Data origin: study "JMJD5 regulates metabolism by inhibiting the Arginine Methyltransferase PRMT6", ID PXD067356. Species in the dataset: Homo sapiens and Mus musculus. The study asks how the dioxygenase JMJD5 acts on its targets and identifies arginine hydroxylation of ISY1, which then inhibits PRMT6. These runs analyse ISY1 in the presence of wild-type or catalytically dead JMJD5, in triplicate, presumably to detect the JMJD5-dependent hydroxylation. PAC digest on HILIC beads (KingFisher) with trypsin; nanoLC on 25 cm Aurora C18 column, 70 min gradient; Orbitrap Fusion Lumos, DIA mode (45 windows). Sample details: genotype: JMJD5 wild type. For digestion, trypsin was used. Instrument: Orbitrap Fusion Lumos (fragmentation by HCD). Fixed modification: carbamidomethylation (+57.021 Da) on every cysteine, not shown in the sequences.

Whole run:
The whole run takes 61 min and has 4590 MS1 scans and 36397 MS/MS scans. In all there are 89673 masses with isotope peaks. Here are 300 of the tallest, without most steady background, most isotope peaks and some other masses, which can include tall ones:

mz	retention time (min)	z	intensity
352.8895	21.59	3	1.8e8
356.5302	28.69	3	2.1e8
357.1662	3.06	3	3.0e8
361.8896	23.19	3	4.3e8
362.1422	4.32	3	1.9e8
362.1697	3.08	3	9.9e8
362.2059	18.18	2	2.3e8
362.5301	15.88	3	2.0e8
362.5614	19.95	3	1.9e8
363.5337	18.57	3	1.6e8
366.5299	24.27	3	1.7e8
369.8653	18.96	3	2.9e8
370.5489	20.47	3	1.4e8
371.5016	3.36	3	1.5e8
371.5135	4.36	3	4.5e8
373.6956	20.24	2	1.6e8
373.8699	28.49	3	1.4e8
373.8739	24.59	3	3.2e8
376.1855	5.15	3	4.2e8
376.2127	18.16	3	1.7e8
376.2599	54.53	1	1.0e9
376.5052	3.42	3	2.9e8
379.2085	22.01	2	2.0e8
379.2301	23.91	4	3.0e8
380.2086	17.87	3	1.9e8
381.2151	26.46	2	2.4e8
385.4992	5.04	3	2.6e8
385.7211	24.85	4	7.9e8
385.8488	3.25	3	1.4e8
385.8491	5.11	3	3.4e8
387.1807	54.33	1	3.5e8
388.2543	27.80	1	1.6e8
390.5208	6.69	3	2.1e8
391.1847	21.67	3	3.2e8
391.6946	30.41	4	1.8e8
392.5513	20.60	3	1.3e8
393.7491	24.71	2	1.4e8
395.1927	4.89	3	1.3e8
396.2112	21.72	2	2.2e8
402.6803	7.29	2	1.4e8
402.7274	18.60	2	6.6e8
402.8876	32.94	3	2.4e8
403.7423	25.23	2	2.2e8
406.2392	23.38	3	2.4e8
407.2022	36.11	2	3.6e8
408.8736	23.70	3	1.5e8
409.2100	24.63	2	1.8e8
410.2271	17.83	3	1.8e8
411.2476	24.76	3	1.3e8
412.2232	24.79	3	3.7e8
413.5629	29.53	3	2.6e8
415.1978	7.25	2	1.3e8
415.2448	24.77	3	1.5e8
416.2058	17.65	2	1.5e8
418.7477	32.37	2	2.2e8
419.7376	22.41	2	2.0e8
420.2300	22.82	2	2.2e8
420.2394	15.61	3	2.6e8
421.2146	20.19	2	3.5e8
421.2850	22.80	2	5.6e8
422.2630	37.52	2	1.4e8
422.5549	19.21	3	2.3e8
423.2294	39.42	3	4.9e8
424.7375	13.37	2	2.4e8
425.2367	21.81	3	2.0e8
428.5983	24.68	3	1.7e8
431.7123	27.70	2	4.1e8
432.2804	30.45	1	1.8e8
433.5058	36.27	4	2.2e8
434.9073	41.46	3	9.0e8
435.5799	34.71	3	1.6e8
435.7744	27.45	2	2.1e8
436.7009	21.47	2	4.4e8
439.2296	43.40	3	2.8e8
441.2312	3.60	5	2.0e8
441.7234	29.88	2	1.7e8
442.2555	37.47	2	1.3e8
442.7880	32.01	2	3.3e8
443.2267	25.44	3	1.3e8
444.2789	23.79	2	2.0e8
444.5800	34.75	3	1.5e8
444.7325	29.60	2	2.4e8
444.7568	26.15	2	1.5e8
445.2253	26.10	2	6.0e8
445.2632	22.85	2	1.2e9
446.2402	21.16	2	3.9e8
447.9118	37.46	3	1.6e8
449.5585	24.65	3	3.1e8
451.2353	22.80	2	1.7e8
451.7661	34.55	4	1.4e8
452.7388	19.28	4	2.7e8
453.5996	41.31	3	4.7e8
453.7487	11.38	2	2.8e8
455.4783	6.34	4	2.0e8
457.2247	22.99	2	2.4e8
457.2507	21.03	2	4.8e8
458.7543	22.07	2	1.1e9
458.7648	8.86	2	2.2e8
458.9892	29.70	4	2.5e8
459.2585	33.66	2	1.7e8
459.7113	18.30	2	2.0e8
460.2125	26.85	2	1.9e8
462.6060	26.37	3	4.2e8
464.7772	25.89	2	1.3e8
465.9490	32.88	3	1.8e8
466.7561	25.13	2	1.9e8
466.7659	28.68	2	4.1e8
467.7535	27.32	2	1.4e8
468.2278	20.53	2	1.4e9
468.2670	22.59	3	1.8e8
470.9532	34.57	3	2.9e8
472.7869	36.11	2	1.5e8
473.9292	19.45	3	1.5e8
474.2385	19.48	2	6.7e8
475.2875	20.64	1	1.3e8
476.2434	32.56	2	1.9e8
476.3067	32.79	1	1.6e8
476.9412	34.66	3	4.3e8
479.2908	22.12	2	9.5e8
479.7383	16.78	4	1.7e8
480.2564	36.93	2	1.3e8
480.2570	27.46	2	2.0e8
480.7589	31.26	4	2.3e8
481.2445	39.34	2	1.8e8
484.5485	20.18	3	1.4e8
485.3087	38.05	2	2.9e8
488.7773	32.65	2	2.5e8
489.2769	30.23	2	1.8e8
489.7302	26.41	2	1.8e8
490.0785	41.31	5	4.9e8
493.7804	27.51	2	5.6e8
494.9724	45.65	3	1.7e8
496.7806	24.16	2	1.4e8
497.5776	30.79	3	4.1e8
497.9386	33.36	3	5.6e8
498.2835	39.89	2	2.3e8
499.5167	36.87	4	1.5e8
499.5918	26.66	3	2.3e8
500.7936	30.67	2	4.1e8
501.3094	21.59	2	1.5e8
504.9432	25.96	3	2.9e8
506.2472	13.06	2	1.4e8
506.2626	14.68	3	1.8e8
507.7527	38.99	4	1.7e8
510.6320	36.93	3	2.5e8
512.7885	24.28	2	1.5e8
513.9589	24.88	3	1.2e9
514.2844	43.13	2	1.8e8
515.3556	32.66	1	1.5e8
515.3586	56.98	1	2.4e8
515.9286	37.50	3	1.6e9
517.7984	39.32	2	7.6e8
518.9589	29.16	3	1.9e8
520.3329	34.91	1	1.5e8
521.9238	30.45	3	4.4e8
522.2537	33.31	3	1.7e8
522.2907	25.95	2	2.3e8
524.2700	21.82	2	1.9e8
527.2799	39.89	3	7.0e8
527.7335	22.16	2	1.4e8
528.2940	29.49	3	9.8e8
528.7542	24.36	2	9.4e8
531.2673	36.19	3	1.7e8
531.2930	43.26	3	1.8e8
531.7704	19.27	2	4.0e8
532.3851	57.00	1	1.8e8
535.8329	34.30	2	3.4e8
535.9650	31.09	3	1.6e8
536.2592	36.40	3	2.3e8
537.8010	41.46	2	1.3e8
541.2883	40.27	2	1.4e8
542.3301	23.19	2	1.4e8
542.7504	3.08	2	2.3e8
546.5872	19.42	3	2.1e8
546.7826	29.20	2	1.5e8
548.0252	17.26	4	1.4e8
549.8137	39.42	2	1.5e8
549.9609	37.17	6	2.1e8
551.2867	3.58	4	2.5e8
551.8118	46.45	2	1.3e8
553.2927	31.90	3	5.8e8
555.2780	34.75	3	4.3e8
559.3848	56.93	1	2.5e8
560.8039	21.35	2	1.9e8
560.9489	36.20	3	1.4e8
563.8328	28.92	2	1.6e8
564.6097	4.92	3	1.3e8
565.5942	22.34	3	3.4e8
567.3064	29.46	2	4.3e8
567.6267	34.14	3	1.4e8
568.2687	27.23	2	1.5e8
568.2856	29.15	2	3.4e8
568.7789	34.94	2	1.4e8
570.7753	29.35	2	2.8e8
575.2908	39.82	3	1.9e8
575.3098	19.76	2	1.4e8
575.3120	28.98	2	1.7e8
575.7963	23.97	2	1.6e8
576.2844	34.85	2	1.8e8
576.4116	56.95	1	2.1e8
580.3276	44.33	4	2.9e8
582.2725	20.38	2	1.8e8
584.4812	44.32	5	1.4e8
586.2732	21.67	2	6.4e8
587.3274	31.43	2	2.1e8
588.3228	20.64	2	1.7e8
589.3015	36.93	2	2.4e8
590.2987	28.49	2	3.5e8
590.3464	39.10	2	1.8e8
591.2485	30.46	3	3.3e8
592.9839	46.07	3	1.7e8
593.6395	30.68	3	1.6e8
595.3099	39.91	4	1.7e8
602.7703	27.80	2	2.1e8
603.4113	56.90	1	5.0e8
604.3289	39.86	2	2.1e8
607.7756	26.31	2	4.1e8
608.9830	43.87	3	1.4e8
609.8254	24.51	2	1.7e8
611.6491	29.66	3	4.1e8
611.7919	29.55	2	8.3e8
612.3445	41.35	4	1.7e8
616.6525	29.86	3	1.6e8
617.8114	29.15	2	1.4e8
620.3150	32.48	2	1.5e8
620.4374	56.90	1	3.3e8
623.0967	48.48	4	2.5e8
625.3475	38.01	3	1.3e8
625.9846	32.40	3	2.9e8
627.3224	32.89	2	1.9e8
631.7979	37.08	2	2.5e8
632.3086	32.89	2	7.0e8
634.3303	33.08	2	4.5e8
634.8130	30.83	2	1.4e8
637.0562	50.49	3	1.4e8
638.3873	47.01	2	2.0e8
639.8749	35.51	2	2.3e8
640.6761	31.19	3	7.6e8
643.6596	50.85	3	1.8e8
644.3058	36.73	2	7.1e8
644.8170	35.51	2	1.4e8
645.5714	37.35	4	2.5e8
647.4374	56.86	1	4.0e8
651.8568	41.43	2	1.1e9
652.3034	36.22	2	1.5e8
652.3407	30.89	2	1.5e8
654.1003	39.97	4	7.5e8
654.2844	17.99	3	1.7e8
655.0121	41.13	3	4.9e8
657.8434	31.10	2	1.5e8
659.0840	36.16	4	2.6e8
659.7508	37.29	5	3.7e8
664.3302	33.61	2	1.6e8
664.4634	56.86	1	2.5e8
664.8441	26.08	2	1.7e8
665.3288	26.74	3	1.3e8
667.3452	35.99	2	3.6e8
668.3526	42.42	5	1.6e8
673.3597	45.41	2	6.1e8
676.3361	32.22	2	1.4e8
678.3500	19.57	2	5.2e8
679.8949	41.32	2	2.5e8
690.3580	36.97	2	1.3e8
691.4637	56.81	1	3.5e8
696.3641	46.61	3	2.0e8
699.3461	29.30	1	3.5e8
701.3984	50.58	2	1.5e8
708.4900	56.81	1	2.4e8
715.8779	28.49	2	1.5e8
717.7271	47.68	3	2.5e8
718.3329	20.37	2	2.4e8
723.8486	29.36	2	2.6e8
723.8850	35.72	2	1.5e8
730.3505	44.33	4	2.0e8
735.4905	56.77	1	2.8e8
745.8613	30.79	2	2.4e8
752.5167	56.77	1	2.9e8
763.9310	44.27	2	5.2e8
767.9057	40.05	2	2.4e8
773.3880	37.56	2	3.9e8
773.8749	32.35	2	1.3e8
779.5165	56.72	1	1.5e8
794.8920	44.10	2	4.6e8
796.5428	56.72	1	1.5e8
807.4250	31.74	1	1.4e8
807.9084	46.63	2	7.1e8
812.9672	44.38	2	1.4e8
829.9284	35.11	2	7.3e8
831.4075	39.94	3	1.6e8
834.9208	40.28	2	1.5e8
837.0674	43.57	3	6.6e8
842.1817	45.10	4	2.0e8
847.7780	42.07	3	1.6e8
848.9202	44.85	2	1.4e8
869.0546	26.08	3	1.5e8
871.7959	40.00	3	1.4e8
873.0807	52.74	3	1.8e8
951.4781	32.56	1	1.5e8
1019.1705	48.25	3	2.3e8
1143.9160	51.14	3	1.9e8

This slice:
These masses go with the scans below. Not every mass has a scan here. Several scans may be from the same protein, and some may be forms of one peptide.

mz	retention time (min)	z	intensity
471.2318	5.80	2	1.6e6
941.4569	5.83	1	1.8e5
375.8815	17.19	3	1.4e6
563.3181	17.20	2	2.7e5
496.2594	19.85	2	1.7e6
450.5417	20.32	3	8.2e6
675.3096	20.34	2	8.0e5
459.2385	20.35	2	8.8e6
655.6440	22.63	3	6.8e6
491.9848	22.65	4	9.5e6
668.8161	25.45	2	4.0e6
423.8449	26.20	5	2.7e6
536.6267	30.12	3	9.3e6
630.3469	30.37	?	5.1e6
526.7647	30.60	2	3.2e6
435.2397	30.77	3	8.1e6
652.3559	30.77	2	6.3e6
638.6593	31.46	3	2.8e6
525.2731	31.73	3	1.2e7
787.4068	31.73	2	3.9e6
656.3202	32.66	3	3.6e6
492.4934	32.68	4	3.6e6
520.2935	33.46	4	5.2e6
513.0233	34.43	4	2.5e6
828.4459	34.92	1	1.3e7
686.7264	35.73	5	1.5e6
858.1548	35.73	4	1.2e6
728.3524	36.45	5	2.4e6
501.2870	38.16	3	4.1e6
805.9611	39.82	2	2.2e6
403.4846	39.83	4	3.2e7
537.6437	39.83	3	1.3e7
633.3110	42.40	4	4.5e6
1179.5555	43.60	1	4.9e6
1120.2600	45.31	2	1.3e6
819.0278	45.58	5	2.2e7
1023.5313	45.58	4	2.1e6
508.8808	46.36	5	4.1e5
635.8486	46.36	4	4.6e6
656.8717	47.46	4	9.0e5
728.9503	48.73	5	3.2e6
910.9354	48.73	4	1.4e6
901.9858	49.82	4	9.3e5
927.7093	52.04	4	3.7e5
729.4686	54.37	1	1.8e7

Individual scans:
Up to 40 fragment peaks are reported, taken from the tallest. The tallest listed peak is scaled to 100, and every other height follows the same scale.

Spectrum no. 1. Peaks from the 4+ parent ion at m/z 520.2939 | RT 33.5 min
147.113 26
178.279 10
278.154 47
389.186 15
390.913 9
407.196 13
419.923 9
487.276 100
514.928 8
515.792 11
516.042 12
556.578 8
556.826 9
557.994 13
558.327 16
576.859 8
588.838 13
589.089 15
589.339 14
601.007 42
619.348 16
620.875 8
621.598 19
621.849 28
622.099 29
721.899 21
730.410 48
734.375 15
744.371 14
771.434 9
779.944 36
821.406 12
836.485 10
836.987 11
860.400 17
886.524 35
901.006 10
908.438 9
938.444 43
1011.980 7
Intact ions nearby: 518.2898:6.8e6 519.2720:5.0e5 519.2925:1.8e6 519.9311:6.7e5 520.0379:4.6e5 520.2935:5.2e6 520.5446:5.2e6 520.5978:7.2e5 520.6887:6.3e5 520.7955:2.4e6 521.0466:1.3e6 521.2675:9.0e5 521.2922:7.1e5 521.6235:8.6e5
Possible identities:
* RVLRRLGFATSSDVIEMK [high]
From: Exosome RNA helicase MTR4 (MTREX, P42285)
Assigned peaks: 147.113 y1, 278.154 y2, 389.186 y3-H2O, 390.913 b10 3+, 407.196 y3, 419.923 b11 3+, 487.276 b13 3+, 515.792 parent-H2O 4+, 516.042 parent-NH3 4+, 557.994 b15 3+, 558.327 b15 3+ isotope, 576.859 b10-H2O 2+, 601.007 b16 3+, 619.348 y5, 721.899 b13-NH3 2+, 730.410 b13 2+, 734.375 y6, 771.434 b14-NH3 2+, 779.944 b14 2+, 821.406 y7, 836.485 b15 2+, 836.987 b15 2+ isotope, 901.006 b16 2+, 908.438 y8

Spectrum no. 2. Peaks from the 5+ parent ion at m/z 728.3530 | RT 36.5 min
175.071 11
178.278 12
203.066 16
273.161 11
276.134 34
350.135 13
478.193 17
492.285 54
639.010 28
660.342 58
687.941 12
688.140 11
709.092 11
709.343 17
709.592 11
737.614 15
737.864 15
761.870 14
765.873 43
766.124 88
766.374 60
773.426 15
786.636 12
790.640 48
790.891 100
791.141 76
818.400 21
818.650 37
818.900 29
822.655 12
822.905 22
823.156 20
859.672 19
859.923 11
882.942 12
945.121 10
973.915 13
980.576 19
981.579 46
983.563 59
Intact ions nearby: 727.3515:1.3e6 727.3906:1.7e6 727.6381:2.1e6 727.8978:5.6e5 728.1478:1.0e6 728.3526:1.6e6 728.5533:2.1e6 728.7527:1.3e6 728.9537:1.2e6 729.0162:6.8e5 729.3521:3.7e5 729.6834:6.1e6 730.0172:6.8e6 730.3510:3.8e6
Possible identities:
* SDFQVNLNNASRSQSSHSYDDSTLPLIDRNQK isolated at M+1 [high]
From: Catenin delta-1 (CTNND1, O60716)
Assigned peaks: 175.071 a2, 203.066 b2, 273.161 y4 2+, 350.135 b3, 478.193 b4, 492.285 y8 2+, 660.342 y5, 773.426 y6, 882.942 y15 2+, 945.121 y25 3+, 983.563 y8

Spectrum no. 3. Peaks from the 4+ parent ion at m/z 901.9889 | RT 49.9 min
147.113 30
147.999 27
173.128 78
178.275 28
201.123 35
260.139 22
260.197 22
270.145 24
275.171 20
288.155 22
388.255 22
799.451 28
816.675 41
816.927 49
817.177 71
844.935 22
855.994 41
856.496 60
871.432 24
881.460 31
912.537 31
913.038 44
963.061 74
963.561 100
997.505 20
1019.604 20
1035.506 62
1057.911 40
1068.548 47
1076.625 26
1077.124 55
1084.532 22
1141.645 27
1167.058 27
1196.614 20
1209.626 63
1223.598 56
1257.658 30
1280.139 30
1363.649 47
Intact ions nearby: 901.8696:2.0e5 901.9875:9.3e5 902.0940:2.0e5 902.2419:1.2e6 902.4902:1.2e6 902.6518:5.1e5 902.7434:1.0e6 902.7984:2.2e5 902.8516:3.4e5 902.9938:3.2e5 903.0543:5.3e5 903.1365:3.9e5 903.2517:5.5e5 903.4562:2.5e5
Possible identities:
* SLSFPQHSLAQQENLTILQEQSQIQRVILGAK [high]
From: Centrosomal protein of 295 kDa (CEP295, Q9C0D2)
Assigned peaks: 147.113 y1, 173.128 a2, 201.123 b2, 270.145 b3-H2O, 275.171 y3, 288.155 b3, 388.255 y4, 799.451 y14 2+, 855.994 y15 2+, 856.496 y15 2+ isotope, 912.537 y16 2+, 913.038 y16 2+ isotope, 963.061 y17 2+, 963.561 y17 2+ isotope, 997.505 b9, 1019.604 y18 2+, 1068.548 b10, 1076.625 y19 2+, 1077.124 y19 2+ isotope, 1196.614 b11

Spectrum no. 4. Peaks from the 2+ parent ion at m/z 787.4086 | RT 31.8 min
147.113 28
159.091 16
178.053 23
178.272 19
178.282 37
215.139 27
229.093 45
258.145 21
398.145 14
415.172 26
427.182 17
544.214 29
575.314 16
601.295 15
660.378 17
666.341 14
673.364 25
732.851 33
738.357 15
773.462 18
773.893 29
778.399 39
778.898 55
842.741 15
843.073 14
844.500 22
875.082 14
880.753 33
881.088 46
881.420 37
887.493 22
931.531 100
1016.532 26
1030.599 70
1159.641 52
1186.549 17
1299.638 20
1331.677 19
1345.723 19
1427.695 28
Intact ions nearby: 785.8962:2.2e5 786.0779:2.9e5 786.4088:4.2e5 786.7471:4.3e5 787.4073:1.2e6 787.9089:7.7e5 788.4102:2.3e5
Possible identities:
* NNWEVSALSRAAQK [very high]
From: DNA-dependent protein kinase catalytic subunit (PRKDC, P78527)
Assigned peaks: 147.113 y1, 159.091 imm W, 229.093 b2, 258.145 y2-NH3, 398.145 b3-NH3, 415.172 b3, 544.214 b4, 660.378 y6, 673.364 y12 2+, 773.462 y7, 778.399 parent-H2O 2+, 778.898 parent-NH3 2+, 844.500 y8, 931.531 y9, 1030.599 y10, 1159.641 y11, 1299.638 b12, 1345.723 y12, 1427.695 b13

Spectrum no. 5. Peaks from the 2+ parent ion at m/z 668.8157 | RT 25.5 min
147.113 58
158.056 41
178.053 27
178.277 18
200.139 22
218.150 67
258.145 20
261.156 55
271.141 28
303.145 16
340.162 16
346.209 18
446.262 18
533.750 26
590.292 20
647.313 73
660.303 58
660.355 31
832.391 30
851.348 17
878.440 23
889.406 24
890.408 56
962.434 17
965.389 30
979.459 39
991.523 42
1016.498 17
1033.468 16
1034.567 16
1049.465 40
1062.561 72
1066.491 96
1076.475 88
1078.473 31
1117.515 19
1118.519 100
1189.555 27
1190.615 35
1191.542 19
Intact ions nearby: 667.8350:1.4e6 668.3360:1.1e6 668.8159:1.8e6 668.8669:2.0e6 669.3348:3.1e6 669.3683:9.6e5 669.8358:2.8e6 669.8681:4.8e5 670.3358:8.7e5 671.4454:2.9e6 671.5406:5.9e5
Possible identities:
* (carb)-NISFGRDQDNK [high]
From: Catenin delta-1 (CTNND1, O60716)
Assigned peaks: 147.113 y1, 158.056 b1, 261.156 y2, 271.141 b2, 340.162 b3-H2O, 533.750 y9 2+, 590.292 y10 2+, 660.303 parent-NH3 2+, 832.391 y7, 962.434 y8-NH3, 979.459 y8, 1049.465 y9-NH3, 1066.491 y9, 1076.475 b9

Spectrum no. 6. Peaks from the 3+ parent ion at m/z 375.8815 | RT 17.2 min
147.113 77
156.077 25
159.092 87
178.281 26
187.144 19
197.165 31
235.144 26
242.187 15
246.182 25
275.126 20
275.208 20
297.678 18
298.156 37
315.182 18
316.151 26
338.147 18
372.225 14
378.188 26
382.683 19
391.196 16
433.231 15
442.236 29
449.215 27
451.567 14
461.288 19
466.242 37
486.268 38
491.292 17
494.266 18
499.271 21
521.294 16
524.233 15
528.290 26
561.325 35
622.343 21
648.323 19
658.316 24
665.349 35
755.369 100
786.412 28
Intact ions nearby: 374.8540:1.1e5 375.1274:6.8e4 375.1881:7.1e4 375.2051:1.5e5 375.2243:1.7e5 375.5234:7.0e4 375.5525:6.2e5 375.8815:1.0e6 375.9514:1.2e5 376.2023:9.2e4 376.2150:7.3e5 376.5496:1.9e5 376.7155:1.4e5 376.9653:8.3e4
Possible identities:
* KAEHVTDVVK [very high]
From: Tumor protein p73 (TP73, O15350)
Assigned peaks: 147.113 y1, 246.182 y2, 316.151 VTD internal, 338.147 AEH internal, 382.683 b7-NH3 2+, 391.196 b7 2+, 449.215 b4-NH3, 466.242 b4, 499.271 y9 2+, 561.325 y5

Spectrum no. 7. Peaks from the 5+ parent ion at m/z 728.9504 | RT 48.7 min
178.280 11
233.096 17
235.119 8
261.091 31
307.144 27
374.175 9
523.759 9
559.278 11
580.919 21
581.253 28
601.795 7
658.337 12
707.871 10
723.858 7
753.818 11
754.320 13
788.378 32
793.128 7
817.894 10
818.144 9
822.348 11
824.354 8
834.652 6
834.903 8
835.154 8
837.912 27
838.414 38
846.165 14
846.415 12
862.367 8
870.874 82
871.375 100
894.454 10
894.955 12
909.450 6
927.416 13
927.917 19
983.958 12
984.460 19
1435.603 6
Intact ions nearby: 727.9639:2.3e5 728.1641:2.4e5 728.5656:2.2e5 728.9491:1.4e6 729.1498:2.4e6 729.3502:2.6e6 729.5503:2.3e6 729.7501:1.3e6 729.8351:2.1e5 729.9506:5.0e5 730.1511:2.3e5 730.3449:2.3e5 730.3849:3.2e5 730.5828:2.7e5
Possible identities:
* MEIVDHALHALTDEVIIPHSGWEREPNEDCK [high]
From: Catenin delta-1 (CTNND1, O60716)
Assigned peaks: 233.096 a2, 235.119 PH internal, 261.091 b2, 307.144 y2, 374.175 b3, 523.759 b9 2+, 559.278 b10 2+, 580.919 y14 3+, 581.253 y14 3+ isotope, 723.858 b13 2+, 753.818 y12 2+, 754.320 y12 2+ isotope, 788.378 b14 2+, 822.348 y13 2+, 837.912 b15 2+, 838.414 b15 2+ isotope, 862.367 y14-NH3 2+, 870.874 y14 2+, 871.375 y14 2+ isotope, 894.454 b16 2+, 894.955 b16 2+ isotope, 909.450 b8, 927.416 y15 2+, 927.917 y15 2+ isotope, 983.958 y16 2+, 984.460 y16 2+ isotope

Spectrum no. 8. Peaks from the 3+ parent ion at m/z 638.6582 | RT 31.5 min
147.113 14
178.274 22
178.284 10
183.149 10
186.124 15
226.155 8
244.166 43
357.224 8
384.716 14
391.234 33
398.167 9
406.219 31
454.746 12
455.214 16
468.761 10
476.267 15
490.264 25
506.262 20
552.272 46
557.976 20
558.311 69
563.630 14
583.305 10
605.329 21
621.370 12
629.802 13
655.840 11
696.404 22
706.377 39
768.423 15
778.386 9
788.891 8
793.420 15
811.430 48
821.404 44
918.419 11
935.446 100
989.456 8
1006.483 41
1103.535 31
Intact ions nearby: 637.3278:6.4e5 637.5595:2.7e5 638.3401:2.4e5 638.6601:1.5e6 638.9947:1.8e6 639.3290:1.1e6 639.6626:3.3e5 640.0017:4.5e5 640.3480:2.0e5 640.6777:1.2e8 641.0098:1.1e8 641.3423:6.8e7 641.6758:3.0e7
Possible identities:
* (carb)-GKKPIEDPANDTVDFPK [moderate]
* GKK(carb)PIEDPANDTVDFPK [very low]
The doubt is over which residue is modified.
From: Catenin delta-1 (CTNND1, O60716)
Assigned peaks for the leading candidate: 147.113 y1, 226.155 y2-H2O, 244.166 y2, 357.224 b3, 391.234 y3, 398.167 DPAN internal, 406.219 b7 2+, 454.746 b8 2+, 455.214 PIED internal, 490.264 b9 2+, 506.262 y4, 552.272 y10 2+, 605.329 y5, 696.404 b6, 706.377 y6, 793.420 b7-H2O, 811.430 b7, 821.404 y7, 918.419 y8-NH3, 935.446 y8, 989.456 y9-NH3, 1006.483 y9, 1103.535 y10

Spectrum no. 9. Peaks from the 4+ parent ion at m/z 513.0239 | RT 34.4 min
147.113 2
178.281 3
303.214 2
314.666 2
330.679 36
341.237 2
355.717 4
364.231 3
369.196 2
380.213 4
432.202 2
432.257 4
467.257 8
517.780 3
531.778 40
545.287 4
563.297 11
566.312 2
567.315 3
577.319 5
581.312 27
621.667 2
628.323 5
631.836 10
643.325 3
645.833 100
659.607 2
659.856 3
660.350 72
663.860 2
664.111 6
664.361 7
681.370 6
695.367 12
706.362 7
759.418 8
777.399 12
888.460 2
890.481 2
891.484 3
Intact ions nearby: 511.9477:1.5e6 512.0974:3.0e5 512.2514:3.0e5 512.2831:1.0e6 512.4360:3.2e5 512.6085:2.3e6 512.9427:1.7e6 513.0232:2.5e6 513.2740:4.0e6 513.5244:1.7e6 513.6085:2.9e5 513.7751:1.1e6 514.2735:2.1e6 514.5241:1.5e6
Possible identities:
* RRYNFPVEVEVPMERK [very high]
From: DNA-dependent protein kinase catalytic subunit (PRKDC, P78527)
Assigned peaks: 147.113 y1, 303.214 y2, 330.679 y5 2+, 369.196 b5 2+, 380.213 y6 2+, 432.257 y3, 467.257 b7 2+, 531.778 b8 2+, 545.287 y4-H2O, 563.297 y4, 581.312 b9 2+, 643.325 y5-NH3, 645.833 b10 2+, 660.350 y5, 695.367 b11 2+, 759.418 y6, 888.460 y7
Probably mixed in: RSMGLTLAESELTK [z=3] - 432.202 b4, 577.319 y5, 706.362 y6, 777.399 y7, 890.481 y8

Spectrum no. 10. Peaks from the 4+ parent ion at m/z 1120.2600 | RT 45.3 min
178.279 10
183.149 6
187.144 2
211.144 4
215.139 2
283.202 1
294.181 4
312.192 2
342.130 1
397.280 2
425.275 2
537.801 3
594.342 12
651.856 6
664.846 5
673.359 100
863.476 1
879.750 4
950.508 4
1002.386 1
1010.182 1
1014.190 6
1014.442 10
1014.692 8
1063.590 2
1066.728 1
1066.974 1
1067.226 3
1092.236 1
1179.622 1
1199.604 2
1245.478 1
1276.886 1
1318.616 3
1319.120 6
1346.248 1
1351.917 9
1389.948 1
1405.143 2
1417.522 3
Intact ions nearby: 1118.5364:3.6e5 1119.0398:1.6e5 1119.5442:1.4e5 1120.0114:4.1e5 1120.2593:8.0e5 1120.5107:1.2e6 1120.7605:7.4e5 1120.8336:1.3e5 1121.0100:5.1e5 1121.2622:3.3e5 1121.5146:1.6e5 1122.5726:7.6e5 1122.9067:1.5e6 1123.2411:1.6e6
Possible identities:
* LTPLPEDNSMNVDQDGDPSDRMEVQEQEEDISSLIRSCK isolated at M+1 [low]
From: DNA-dependent protein kinase catalytic subunit (PRKDC, P78527), if the peptide is right
Assigned peaks: 187.144 a2, 215.139 b2, 294.181 b3-H2O, 312.192 b3, 397.280 a4, 425.275 b4, 863.476 y7, 950.508 y8, 1063.590 y9, 1318.616 y22 2+, 1319.120 y22 2+ isotope

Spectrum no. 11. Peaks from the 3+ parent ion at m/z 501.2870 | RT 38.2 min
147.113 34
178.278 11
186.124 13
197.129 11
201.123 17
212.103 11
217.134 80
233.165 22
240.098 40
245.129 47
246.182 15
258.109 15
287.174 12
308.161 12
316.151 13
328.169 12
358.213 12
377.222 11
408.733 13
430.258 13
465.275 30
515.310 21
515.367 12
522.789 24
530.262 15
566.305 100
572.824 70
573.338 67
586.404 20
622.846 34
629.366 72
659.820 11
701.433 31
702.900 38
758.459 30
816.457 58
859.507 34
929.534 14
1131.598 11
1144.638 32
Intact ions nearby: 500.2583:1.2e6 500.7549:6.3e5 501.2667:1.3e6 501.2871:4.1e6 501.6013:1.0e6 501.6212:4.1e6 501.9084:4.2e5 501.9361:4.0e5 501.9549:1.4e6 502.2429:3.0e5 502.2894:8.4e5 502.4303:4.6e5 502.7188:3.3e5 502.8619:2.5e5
Possible identities: no peptide assigned
Some peaks fit a peptide that may have been co-isolated: EQISDIDDAVRKL [z=3] - 258.109 b2, 515.367 y4, 586.404 y5, 701.433 y6, 816.457 y7, 1131.598 y10

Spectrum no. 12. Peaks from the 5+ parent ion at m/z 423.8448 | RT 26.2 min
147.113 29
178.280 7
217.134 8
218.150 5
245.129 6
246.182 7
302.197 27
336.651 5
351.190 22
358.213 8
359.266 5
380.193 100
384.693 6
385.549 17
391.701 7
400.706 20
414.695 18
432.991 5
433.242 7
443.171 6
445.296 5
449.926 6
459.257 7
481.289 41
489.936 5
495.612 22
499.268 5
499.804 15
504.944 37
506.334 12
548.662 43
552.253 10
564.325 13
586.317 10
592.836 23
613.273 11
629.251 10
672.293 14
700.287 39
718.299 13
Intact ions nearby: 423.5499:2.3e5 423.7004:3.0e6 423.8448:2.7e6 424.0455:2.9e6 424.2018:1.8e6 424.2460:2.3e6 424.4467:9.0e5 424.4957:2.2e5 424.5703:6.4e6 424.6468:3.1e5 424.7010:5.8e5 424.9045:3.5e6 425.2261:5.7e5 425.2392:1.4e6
Possible identities:
* RIIIRGHDEREHPFLVK [high]
From: DNA-dependent protein kinase catalytic subunit (PRKDC, P78527)
Assigned peaks: 147.113 y1, 246.182 y2, 302.197 y5 2+, 351.190 RGH internal, 358.213 PFL internal, 359.266 y3, 385.549 y9 3+, 459.257 b11 3+, 481.289 b8 2+, 504.944 b12 3+, 506.334 y4, 552.253 EREH internal, 586.317 b14 3+

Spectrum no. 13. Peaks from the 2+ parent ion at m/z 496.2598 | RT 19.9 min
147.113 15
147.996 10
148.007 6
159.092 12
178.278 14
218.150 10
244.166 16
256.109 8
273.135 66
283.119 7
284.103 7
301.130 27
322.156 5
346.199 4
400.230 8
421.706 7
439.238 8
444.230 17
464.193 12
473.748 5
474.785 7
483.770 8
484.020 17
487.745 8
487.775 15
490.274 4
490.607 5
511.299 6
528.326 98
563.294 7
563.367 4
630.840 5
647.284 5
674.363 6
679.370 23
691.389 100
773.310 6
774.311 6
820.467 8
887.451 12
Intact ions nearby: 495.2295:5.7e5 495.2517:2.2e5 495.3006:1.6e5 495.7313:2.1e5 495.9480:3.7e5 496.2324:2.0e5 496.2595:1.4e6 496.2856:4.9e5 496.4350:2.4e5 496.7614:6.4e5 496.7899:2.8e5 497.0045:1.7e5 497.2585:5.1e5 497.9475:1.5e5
Possible identities:
* NWYPRQK [high]
From: DNA-dependent protein kinase catalytic subunit (PRKDC, P78527)
Assigned peaks: 147.113 y1, 159.092 imm W, 273.135 a2, 283.119 b2-H2O, 284.103 b2-NH3, 301.130 b2, 346.199 y5 2+, 439.238 y6 2+, 464.193 b3, 487.745 parent-NH3 2+, 511.299 y4-NH3, 528.326 y4, 674.363 y5-NH3, 691.389 y5

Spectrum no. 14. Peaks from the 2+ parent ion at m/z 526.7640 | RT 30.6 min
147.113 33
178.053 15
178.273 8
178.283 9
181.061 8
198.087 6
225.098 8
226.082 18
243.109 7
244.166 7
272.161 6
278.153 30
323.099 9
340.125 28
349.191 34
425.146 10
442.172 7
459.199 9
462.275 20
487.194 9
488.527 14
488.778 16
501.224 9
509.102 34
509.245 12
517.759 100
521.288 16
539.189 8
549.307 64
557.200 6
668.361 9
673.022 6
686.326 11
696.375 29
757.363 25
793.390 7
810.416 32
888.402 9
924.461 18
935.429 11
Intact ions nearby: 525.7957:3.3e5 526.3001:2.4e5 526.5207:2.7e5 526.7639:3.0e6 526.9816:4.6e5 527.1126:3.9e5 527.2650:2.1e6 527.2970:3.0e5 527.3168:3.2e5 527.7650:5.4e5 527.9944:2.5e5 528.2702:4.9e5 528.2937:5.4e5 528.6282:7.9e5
Possible identities:
* QNNFSLAMK [very high]
From: DNA-dependent protein kinase catalytic subunit (PRKDC, P78527)
Assigned peaks: 147.113 y1, 225.098 b2-H2O, 226.082 b2-NH3, 243.109 b2, 272.161 SLA internal, 278.153 y2, 340.125 b3-NH3, 349.191 y3, 462.275 y4, 487.194 b4-NH3, 517.759 parent-H2O 2+, 549.307 y5, 686.326 b6-H2O, 696.375 y6, 757.363 b7-H2O, 793.390 y7-NH3, 810.416 y7, 888.402 b8-H2O, 924.461 y8

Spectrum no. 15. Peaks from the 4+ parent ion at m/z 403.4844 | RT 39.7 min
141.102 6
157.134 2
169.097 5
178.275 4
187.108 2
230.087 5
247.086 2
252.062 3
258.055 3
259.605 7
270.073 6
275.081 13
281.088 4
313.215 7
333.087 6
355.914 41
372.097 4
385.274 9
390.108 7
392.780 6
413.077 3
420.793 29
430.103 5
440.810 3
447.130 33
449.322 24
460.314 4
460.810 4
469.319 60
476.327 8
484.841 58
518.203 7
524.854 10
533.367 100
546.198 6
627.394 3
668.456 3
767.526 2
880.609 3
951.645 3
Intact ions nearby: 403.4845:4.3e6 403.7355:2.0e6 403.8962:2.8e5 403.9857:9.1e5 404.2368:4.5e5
Possible identities:
* NCDGVPALVRLLRK [very high]
From: Catenin delta-1 (CTNND1, O60716)
Assigned peaks: 141.102 PA-CO internal, 169.097 PA internal, 247.086 a2, 258.055 b2-NH3, 275.081 b2, 333.087 CDG internal, 355.914 y9 3+, 372.097 b3-H2O, 390.108 b3, 392.780 y6 2+, 430.103 b4-NH3, 440.810 y7-NH3 2+, 447.130 b4, 449.322 y7 2+, 476.327 y8-NH3 2+, 484.841 y8 2+, 518.203 a5, 524.854 y9-NH3 2+, 533.367 y9 2+, 546.198 b5, 668.456 y5-NH3, 767.526 y6-NH3, 880.609 y7-NH3, 951.645 y8-NH3

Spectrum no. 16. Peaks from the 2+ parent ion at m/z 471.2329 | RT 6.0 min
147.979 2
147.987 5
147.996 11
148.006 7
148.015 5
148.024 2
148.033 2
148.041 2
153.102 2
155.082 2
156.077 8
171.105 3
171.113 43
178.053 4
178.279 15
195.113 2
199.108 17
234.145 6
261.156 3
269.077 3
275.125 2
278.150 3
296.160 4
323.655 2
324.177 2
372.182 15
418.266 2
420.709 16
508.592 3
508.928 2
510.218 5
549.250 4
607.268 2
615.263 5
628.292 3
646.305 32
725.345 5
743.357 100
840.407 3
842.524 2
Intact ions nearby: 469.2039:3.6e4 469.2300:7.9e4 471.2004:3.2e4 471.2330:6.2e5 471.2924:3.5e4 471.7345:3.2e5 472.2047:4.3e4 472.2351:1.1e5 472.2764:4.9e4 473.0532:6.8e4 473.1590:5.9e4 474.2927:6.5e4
Possible identities:
* TPPPGEESK [very high]
From: Trinucleotide repeat-containing gene 6B protein (Tnrc6b, Q8BKI2, Mus musculus)
Assigned peaks: 155.082 PG internal, 171.113 a2, 195.113 PP internal, 199.108 b2, 234.145 y2, 278.150 b3-H2O, 296.160 b3, 323.655 y6 2+, 372.182 y7 2+, 420.709 y8 2+, 510.218 PPGEE internal, 549.250 y5, 607.268 PPPGEE internal, 628.292 y6-H2O, 646.305 y6, 725.345 y7-H2O, 743.357 y7, 840.407 y8

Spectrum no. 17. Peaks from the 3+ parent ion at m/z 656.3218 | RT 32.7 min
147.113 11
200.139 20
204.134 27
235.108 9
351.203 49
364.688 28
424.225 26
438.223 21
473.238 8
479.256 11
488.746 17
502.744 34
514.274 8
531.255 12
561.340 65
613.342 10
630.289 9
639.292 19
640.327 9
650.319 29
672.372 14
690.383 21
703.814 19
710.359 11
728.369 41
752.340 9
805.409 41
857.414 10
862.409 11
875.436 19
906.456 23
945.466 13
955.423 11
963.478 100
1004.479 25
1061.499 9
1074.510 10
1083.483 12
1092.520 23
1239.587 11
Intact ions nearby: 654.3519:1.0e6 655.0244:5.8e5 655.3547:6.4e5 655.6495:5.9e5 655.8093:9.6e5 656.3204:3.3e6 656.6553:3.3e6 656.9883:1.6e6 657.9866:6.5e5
Possible identities:
* NKRDVDFEGTDEPIFGK [very high]
From: Exosome RNA helicase MTR4 (MTREX, P42285)
Assigned peaks: 147.113 y1, 204.134 y2, 351.203 y3, 364.688 b6 2+, 438.223 b7 2+, 473.238 y9-H2O 2+, 502.744 b8 2+, 514.274 b4, 531.255 b9 2+, 561.340 y5, 613.342 b5, 630.289 b11-H2O 2+, 639.292 b11 2+, 650.319 parent-H2O 3+, 672.372 y6-H2O, 690.383 y6, 703.814 b12 2+, 710.359 b6-H2O, 728.369 b6, 752.340 b13 2+, 805.409 y7, 875.436 b7, 906.456 y8, 945.466 y9-H2O, 963.478 y9, 1004.479 b8, 1061.499 b9, 1074.510 y10-H2O, 1092.520 y10, 1239.587 y11

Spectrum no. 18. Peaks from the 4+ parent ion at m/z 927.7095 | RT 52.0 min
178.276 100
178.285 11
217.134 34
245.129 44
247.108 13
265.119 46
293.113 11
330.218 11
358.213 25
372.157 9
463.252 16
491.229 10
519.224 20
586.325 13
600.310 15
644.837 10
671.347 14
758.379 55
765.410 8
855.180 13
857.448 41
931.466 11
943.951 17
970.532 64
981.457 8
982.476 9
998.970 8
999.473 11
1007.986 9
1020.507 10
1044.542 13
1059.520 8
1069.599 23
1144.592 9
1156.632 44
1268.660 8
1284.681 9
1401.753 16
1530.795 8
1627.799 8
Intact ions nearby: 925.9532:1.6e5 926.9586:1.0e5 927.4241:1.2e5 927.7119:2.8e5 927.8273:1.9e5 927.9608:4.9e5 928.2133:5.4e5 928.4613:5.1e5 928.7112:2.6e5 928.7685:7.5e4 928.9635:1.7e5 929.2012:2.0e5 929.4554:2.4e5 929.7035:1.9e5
Possible identities:
* EYPFILDAFQREAIQCVDNNQSVLVSAHTSAGK [high]
From: Exosome RNA helicase MTR4 (MTREX, P42285)
Assigned peaks: 217.134 PF-CO internal, 245.129 PF internal, 265.119 a2, 293.113 b2, 358.213 PFI internal, 372.157 b3-H2O, 463.252 y5, 519.224 b4-H2O, 586.325 PFILD internal, 600.310 y6, 671.347 y7, 758.379 y8, 857.448 y9, 943.951 y18 2+, 970.532 y10, 982.476 y27 3+, 998.970 y19-H2O 2+, 999.473 y19-NH3 2+, 1007.986 y19 2+, 1069.599 y11, 1156.632 y12, 1284.681 y13, 1627.799 y16

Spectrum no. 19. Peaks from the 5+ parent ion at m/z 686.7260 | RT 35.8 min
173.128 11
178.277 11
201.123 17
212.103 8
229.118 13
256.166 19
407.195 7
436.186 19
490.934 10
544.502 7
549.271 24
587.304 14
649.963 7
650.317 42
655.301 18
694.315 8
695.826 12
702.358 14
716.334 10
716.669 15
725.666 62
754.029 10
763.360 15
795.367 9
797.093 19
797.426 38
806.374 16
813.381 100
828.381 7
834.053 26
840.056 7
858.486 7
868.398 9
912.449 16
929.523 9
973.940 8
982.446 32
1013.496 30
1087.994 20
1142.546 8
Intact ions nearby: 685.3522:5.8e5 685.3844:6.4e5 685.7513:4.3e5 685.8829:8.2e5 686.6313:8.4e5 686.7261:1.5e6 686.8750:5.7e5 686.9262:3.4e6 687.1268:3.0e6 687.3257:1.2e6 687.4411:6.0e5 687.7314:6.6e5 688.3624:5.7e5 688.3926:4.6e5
Possible identities:
* VEAFEHRMYSHPLHNDPNLETVYTLCEK [high]
From: Exosome RNA helicase MTR4 (MTREX, P42285)
Assigned peaks: 201.123 a2, 212.103 PN internal, 229.118 b2, 407.195 y6 2+, 436.186 y3, 549.271 y4, 650.317 y5, 655.301 b16 3+, 694.315 b11 2+, 725.666 b18 3+, 763.360 b19 3+, 795.367 y6-H2O, 806.374 b20 3+, 813.381 y6, 840.056 b21 3+, 912.449 y7, 973.940 b16-NH3 2+, 982.446 b16 2+, 1013.496 y8, 1087.994 b18 2+, 1142.546 y9

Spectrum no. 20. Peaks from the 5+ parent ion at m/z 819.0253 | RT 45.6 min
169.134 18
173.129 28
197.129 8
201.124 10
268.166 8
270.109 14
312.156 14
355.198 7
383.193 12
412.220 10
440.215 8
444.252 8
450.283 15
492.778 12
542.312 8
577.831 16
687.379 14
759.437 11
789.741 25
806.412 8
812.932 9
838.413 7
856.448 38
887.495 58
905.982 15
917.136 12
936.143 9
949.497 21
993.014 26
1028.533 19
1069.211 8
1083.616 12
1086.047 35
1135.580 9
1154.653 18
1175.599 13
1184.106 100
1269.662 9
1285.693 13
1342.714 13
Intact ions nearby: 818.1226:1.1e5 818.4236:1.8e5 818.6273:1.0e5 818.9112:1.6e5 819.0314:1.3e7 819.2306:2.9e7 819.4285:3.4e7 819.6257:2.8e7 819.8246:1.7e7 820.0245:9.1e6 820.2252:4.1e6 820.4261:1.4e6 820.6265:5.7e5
Possible identities:
* TVTTRTVQPVAMGPDGLPVDASSVSNNYIQTLGRDFRK [very high]
From: Catenin delta-1 (CTNND1, O60716)
Assigned peaks: 169.134 PV-CO internal, 173.129 a2, 197.129 PV internal, 201.124 b2, 268.166 PVA internal, 270.109 GPD internal, 312.156 PVD internal, 383.193 PDGL internal, 444.252 b8 2+, 450.283 y3, 492.778 b9 2+, 542.312 b10 2+, 577.831 b11 2+, 759.437 b7, 789.741 y21 3+, 806.412 b16 2+, 812.932 y13 2+, 856.448 y14 2+, 887.495 b8, 905.982 y15 2+, 917.136 y25 3+, 936.143 y26 3+, 949.497 y16 2+, 993.014 y17 2+, 1028.533 y18 2+, 1083.616 b10, 1086.047 y19 2+, 1135.580 y20 2+, 1154.653 b11, 1175.599 y21-NH3 2+, 1184.106 y21 2+, 1285.693 b12, 1342.714 b13

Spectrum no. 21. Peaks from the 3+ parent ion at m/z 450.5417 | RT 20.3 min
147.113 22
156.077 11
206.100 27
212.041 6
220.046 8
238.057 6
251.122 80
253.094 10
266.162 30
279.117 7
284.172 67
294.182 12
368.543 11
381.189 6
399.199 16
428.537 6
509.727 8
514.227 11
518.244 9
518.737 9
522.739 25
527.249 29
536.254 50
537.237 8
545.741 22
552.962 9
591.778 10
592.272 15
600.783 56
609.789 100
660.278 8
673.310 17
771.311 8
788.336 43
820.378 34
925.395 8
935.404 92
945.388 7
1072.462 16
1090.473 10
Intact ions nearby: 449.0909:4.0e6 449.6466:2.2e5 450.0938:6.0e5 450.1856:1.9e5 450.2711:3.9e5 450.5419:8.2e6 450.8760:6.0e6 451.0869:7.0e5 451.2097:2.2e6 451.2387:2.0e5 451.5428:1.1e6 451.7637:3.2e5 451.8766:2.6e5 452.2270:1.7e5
Possible identities:
* MFQRCLDDHK [very high]
From: 26S proteasome non-ATPase regulatory subunit 1 (PSMD1, Q99460)
Assigned peaks: 147.113 y1, 251.122 a2, 253.094 DH internal, 266.162 y2-H2O, 279.117 b2, 284.172 y2, 381.189 y3-H2O, 399.199 y3, 514.227 y4, 527.249 y8-H2O 2+, 536.254 y8 2+, 600.783 y9-H2O 2+, 609.789 y9 2+

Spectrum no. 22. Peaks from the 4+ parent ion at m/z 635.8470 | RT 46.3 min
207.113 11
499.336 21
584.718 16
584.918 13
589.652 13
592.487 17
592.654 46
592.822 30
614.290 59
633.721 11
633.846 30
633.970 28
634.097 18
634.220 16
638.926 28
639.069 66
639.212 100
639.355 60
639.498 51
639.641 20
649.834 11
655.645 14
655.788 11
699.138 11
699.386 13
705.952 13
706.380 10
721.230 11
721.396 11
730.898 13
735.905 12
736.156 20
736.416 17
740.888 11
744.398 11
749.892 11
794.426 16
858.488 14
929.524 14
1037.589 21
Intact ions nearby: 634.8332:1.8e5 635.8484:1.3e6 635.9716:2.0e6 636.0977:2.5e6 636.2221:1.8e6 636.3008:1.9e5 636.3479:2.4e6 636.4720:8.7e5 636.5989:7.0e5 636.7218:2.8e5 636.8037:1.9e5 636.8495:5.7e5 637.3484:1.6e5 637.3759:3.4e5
Possible identities:
* KPRIEESITEDLSLADLMPRVK [high]
From: Exosome RNA helicase MTR4 (MTREX, P42285)
Assigned peaks: 499.336 y4, 649.834 b11 2+, 706.380 b12 2+, 740.888 b13-H2O 2+, 749.892 b13 2+, 794.426 y14 2+, 858.488 y7, 929.524 y8

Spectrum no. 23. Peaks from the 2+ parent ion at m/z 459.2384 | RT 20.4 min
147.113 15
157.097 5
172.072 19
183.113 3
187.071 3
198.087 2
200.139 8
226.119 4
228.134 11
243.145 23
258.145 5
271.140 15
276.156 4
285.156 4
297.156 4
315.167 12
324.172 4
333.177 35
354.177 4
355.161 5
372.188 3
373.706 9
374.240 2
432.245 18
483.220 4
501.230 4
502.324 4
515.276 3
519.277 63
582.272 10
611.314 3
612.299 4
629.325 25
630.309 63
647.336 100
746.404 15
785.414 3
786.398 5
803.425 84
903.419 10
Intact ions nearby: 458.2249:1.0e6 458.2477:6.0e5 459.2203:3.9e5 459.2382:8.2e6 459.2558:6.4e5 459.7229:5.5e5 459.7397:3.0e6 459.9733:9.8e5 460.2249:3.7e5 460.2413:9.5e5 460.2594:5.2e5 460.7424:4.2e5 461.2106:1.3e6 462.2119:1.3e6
Possible identities:
* NGVDTGVQK [moderate]
Assigned peaks: 147.113 y1, 157.097 GV internal, 172.072 b2, 200.139 VQ-CO internal, 228.134 VQ internal, 243.145 a3, 258.145 y2-NH3, 271.140 b3, 285.156 GVQ internal, 315.167 y6-H2O 2+, 324.172 y6 2+, 373.706 y7 2+, 374.240 y3, 629.325 y6-H2O, 630.309 y6-NH3, 647.336 y6, 746.404 y7, 785.414 y8-H2O, 786.398 y8-NH3, 803.425 y8

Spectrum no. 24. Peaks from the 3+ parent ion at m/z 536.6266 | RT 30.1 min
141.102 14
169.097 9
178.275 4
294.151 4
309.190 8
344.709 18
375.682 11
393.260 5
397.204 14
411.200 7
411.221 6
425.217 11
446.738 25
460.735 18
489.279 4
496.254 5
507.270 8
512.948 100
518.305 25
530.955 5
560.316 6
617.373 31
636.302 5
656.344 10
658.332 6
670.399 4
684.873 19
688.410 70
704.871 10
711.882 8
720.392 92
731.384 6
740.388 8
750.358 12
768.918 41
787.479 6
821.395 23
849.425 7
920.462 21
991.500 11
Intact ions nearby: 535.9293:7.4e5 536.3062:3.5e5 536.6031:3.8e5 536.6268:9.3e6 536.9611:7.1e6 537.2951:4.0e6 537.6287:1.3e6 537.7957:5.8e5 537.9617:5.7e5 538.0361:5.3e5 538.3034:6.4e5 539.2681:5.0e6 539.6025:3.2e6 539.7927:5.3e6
Possible identities:
* APAFRDYVAVARGSK [very high]
From: DNA-dependent protein kinase catalytic subunit (PRKDC, P78527)
Assigned peaks: 141.102 a2, 169.097 b2, 309.190 y6 2+, 344.709 y7 2+, 411.200 b7 2+, 460.735 b8 2+, 496.254 b9 2+, 512.948 y14 3+, 518.305 y5, 530.955 parent-NH3 3+, 617.373 y6, 658.332 b6, 670.399 y7-H2O, 684.873 y12 2+, 688.410 y7, 711.882 y13-NH3 2+, 720.392 y13 2+, 731.384 b14 2+, 750.358 PAFRDY internal, 768.918 y14 2+, 787.479 y8, 821.395 b7, 920.462 b8, 991.500 b9

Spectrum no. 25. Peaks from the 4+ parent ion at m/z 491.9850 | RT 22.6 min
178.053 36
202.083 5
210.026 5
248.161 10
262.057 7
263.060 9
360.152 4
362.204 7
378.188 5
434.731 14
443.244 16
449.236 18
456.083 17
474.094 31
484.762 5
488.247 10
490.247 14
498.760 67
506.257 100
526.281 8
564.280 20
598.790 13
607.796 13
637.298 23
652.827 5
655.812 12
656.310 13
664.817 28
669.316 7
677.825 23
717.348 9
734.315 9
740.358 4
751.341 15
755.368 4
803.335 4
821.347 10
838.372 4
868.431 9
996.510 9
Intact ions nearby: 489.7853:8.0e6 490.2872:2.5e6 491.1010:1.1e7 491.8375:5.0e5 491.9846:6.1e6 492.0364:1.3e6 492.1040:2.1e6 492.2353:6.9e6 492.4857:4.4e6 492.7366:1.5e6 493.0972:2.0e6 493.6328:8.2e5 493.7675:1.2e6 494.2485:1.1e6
Possible identities:
* KPDREEIQMSNMGSNTK [very high]
From: Catenin delta-1 (CTNND1, O60716)
Assigned peaks: 202.083 SN internal, 248.161 y2, 360.152 GSNT internal, 362.204 y3, 378.188 b6 2+, 434.731 b7 2+, 449.236 y4, 488.247 y5-H2O, 490.247 b8-NH3 2+, 498.760 b8 2+, 506.257 y5, 564.280 b9 2+, 598.790 b10-H2O 2+, 607.796 b10 2+, 637.298 y6, 655.812 b11-H2O 2+, 656.310 b11-NH3 2+, 664.817 b11 2+, 734.315 y7-NH3, 740.358 PDREEI internal, 751.341 y7, 755.368 b6, 821.347 y8-NH3, 838.372 y8, 996.510 b8

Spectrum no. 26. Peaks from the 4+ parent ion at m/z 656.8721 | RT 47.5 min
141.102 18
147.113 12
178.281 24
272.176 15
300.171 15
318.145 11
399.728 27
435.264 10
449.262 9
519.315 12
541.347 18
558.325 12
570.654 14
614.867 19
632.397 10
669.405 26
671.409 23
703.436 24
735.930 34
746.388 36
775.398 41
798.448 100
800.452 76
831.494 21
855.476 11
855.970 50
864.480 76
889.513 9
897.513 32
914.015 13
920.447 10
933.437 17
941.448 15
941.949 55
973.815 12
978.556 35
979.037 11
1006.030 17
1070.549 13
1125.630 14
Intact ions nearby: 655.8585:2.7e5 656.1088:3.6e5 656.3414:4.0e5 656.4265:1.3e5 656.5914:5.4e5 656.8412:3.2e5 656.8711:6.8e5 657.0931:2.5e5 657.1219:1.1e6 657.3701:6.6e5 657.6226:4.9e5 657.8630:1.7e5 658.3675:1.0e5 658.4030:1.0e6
Possible identities:
* AIRSIQEVQEELLLQRLSELEK [high]
From: Centrosomal protein of 295 kDa (CEP295, Q9C0D2)
Assigned peaks: 147.113 y1, 399.728 b7 2+, 449.262 b8 2+, 541.347 b5, 558.325 y9 2+, 614.867 y10 2+, 669.405 b6, 671.409 y11 2+, 735.930 y12 2+, 798.448 b7, 800.452 y13 2+, 855.476 y14-H2O 2+, 855.970 y14-NH3 2+, 864.480 y14 2+, 897.513 b8, 914.015 y15 2+
Probably mixed in: TSFFQALGITTK [z=2] - 519.315 y5, 632.397 y6, 703.436 y7, 831.494 y8, 978.556 y9, 1125.630 y10

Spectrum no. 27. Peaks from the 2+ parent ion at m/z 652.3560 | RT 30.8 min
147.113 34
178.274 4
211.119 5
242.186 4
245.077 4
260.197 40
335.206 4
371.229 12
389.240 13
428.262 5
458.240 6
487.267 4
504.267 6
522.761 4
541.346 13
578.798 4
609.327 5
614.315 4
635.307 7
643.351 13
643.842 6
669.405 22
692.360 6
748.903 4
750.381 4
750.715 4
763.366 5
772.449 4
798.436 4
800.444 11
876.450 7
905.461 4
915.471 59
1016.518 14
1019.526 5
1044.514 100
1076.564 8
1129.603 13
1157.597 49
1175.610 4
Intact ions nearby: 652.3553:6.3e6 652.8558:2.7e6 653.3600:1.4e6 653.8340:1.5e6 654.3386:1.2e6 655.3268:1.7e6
Possible identities:
* ARTVLQMDELK [very high]
From: Exosome RNA helicase MTR4 (MTREX, P42285)
Assigned peaks: 147.113 y1, 211.119 b2-NH3, 242.186 y2-H2O, 245.077 DE internal, 260.197 y2, 335.206 b6 2+, 371.229 y3-H2O, 389.240 y3, 428.262 b4, 458.240 b8 2+, 504.267 y4, 522.761 b9 2+, 541.346 b5, 635.307 y5, 643.351 parent-H2O 2+, 643.842 parent-NH3 2+, 669.405 b6, 763.366 y6, 772.449 a7, 800.444 b7, 876.450 y7, 915.471 b8, 1016.518 a9, 1044.514 b9, 1076.564 y9, 1129.603 a10, 1157.597 b10

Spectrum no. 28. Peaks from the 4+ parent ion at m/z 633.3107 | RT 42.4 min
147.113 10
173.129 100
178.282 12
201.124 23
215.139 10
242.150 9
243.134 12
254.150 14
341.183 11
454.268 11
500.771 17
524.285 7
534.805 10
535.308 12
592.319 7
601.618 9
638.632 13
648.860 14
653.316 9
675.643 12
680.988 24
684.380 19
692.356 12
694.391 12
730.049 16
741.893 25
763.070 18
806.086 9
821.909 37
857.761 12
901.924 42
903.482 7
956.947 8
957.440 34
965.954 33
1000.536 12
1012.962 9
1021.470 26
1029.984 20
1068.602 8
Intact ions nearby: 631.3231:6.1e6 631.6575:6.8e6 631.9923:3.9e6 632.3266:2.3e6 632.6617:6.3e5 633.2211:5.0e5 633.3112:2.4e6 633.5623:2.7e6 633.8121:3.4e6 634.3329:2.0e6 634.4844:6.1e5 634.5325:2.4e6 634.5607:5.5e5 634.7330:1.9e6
Possible identities:
* SLGTIQQCCDAIDHLCRIIEK [very high]
From: DNA-dependent protein kinase catalytic subunit (PRKDC, P78527)
Assigned peaks: 147.113 y1, 173.129 a2, 201.124 b2, 215.139 TI internal, 242.150 IQ internal, 243.134 IE internal, 341.183 b4-H2O, 454.268 b5-H2O, 534.805 y8 2+, 535.308 y8 2+ isotope, 592.319 y9 2+, 601.618 y14 3+, 648.860 y10 2+, 684.380 y11 2+, 741.893 y12 2+, 821.909 y13 2+, 901.924 y14 2+, 956.947 y15-H2O 2+, 957.440 y15-NH3 2+, 965.954 y15 2+, 1021.470 y16-NH3 2+, 1029.984 y16 2+, 1068.602 y8
Probably mixed in: SHTVVIGFGPSELQELGK [z=3] - 524.285 b5, 694.391 b7, 903.482 y8, 1000.536 y9

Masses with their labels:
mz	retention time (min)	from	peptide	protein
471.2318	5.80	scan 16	TPPPGEESK	Tnrc6b
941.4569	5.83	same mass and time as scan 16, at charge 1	TPPPGEESK	Tnrc6b
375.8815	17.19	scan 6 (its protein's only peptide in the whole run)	KAEHVTDVVK	TP73 (rests on one peptide)
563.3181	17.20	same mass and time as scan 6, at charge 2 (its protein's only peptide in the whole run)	KAEHVTDVVK	TP73 (rests on one peptide)
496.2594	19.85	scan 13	NWYPRQK	PRKDC
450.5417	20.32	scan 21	MFQRCLDDHK	PSMD1
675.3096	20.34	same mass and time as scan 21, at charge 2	MFQRCLDDHK	PSMD1
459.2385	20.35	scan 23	NGVDTGVQK (uncertain)	-
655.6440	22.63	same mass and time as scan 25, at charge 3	KPDREEIQMSNMGSNTK	CTNND1
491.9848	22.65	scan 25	KPDREEIQMSNMGSNTK	CTNND1
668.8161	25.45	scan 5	(carb)-NISFGRDQDNK	CTNND1
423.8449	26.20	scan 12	RIIIRGHDEREHPFLVK	PRKDC
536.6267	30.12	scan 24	APAFRDYVAVARGSK	PRKDC
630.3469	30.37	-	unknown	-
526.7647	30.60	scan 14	QNNFSLAMK	PRKDC
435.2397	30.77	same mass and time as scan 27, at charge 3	ARTVLQMDELK	MTREX
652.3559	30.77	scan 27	ARTVLQMDELK	MTREX
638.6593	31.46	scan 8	(carb)-GKKPIEDPANDTVDFPK (site uncertain)	CTNND1
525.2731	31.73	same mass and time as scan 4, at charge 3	NNWEVSALSRAAQK	PRKDC
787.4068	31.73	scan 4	NNWEVSALSRAAQK	PRKDC
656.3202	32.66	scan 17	NKRDVDFEGTDEPIFGK	MTREX
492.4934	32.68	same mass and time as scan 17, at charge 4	NKRDVDFEGTDEPIFGK	MTREX
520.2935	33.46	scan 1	RVLRRLGFATSSDVIEMK	MTREX
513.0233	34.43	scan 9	RRYNFPVEVEVPMERK	PRKDC
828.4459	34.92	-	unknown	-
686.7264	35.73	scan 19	VEAFEHRMYSHPLHNDPNLETVYTLCEK	MTREX
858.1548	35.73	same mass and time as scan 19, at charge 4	VEAFEHRMYSHPLHNDPNLETVYTLCEK	MTREX
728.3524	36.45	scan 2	SDFQVNLNNASRSQSSHSYDDSTLPLIDRNQK isolated at M+1	CTNND1
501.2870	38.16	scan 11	unknown	-
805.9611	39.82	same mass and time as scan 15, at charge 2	NCDGVPALVRLLRK	CTNND1
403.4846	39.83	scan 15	NCDGVPALVRLLRK	CTNND1
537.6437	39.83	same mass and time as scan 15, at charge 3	NCDGVPALVRLLRK	CTNND1
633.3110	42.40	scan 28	SLGTIQQCCDAIDHLCRIIEK	PRKDC
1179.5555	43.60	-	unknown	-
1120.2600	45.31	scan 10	LTPLPEDNSMNVDQDGDPSDRMEVQEQEEDISSLIRSCK isolated at M+1 (uncertain)	PRKDC, if the peptide is right
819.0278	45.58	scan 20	TVTTRTVQPVAMGPDGLPVDASSVSNNYIQTLGRDFRK	CTNND1
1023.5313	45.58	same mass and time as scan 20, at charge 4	TVTTRTVQPVAMGPDGLPVDASSVSNNYIQTLGRDFRK	CTNND1
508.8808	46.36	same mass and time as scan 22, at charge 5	KPRIEESITEDLSLADLMPRVK	MTREX
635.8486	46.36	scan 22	KPRIEESITEDLSLADLMPRVK	MTREX
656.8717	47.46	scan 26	AIRSIQEVQEELLLQRLSELEK	CEP295
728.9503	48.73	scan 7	MEIVDHALHALTDEVIIPHSGWEREPNEDCK	CTNND1
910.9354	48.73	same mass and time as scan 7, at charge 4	MEIVDHALHALTDEVIIPHSGWEREPNEDCK	CTNND1
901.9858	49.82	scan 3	SLSFPQHSLAQQENLTILQEQSQIQRVILGAK	CEP295
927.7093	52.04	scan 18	EYPFILDAFQREAIQCVDNNQSVLVSAHTSAGK	MTREX
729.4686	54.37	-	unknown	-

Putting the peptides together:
- Scans 1, 17, 18, 19, 22 and 27: 6 peptides of Exosome RNA helicase MTR4 (MTREX, P42285). These scans cover residues 62-100, 135-167, 797-824, 842-852 and 856-873 of its 1042 residues.
- Scans 2, 5, 7, 8, 15, 20 and 25: 7 peptides of Catenin delta-1 (CTNND1, O60716). These scans cover residues 147-184, 434-444, 449-462, 487-517, 632-648, 847-878 and 882-898 of its 968 residues.
- Scans 3 and 26: 2 peptides of Centrosomal protein of 295 kDa (CEP295, Q9C0D2). These scans cover residues 1149-1180 and 1518-1539 of its 2601 residues.
- Scans 4, 9, 12, 13, 14, 24 and 28: 7 peptides of DNA-dependent protein kinase catalytic subunit (PRKDC, P78527). These scans cover residues 811-824, 1120-1140, 1986-2001, 3249-3257, 3737-3753, 4037-4043 and 4071-4085 of its 4128 residues. Scan 10 may belong here too.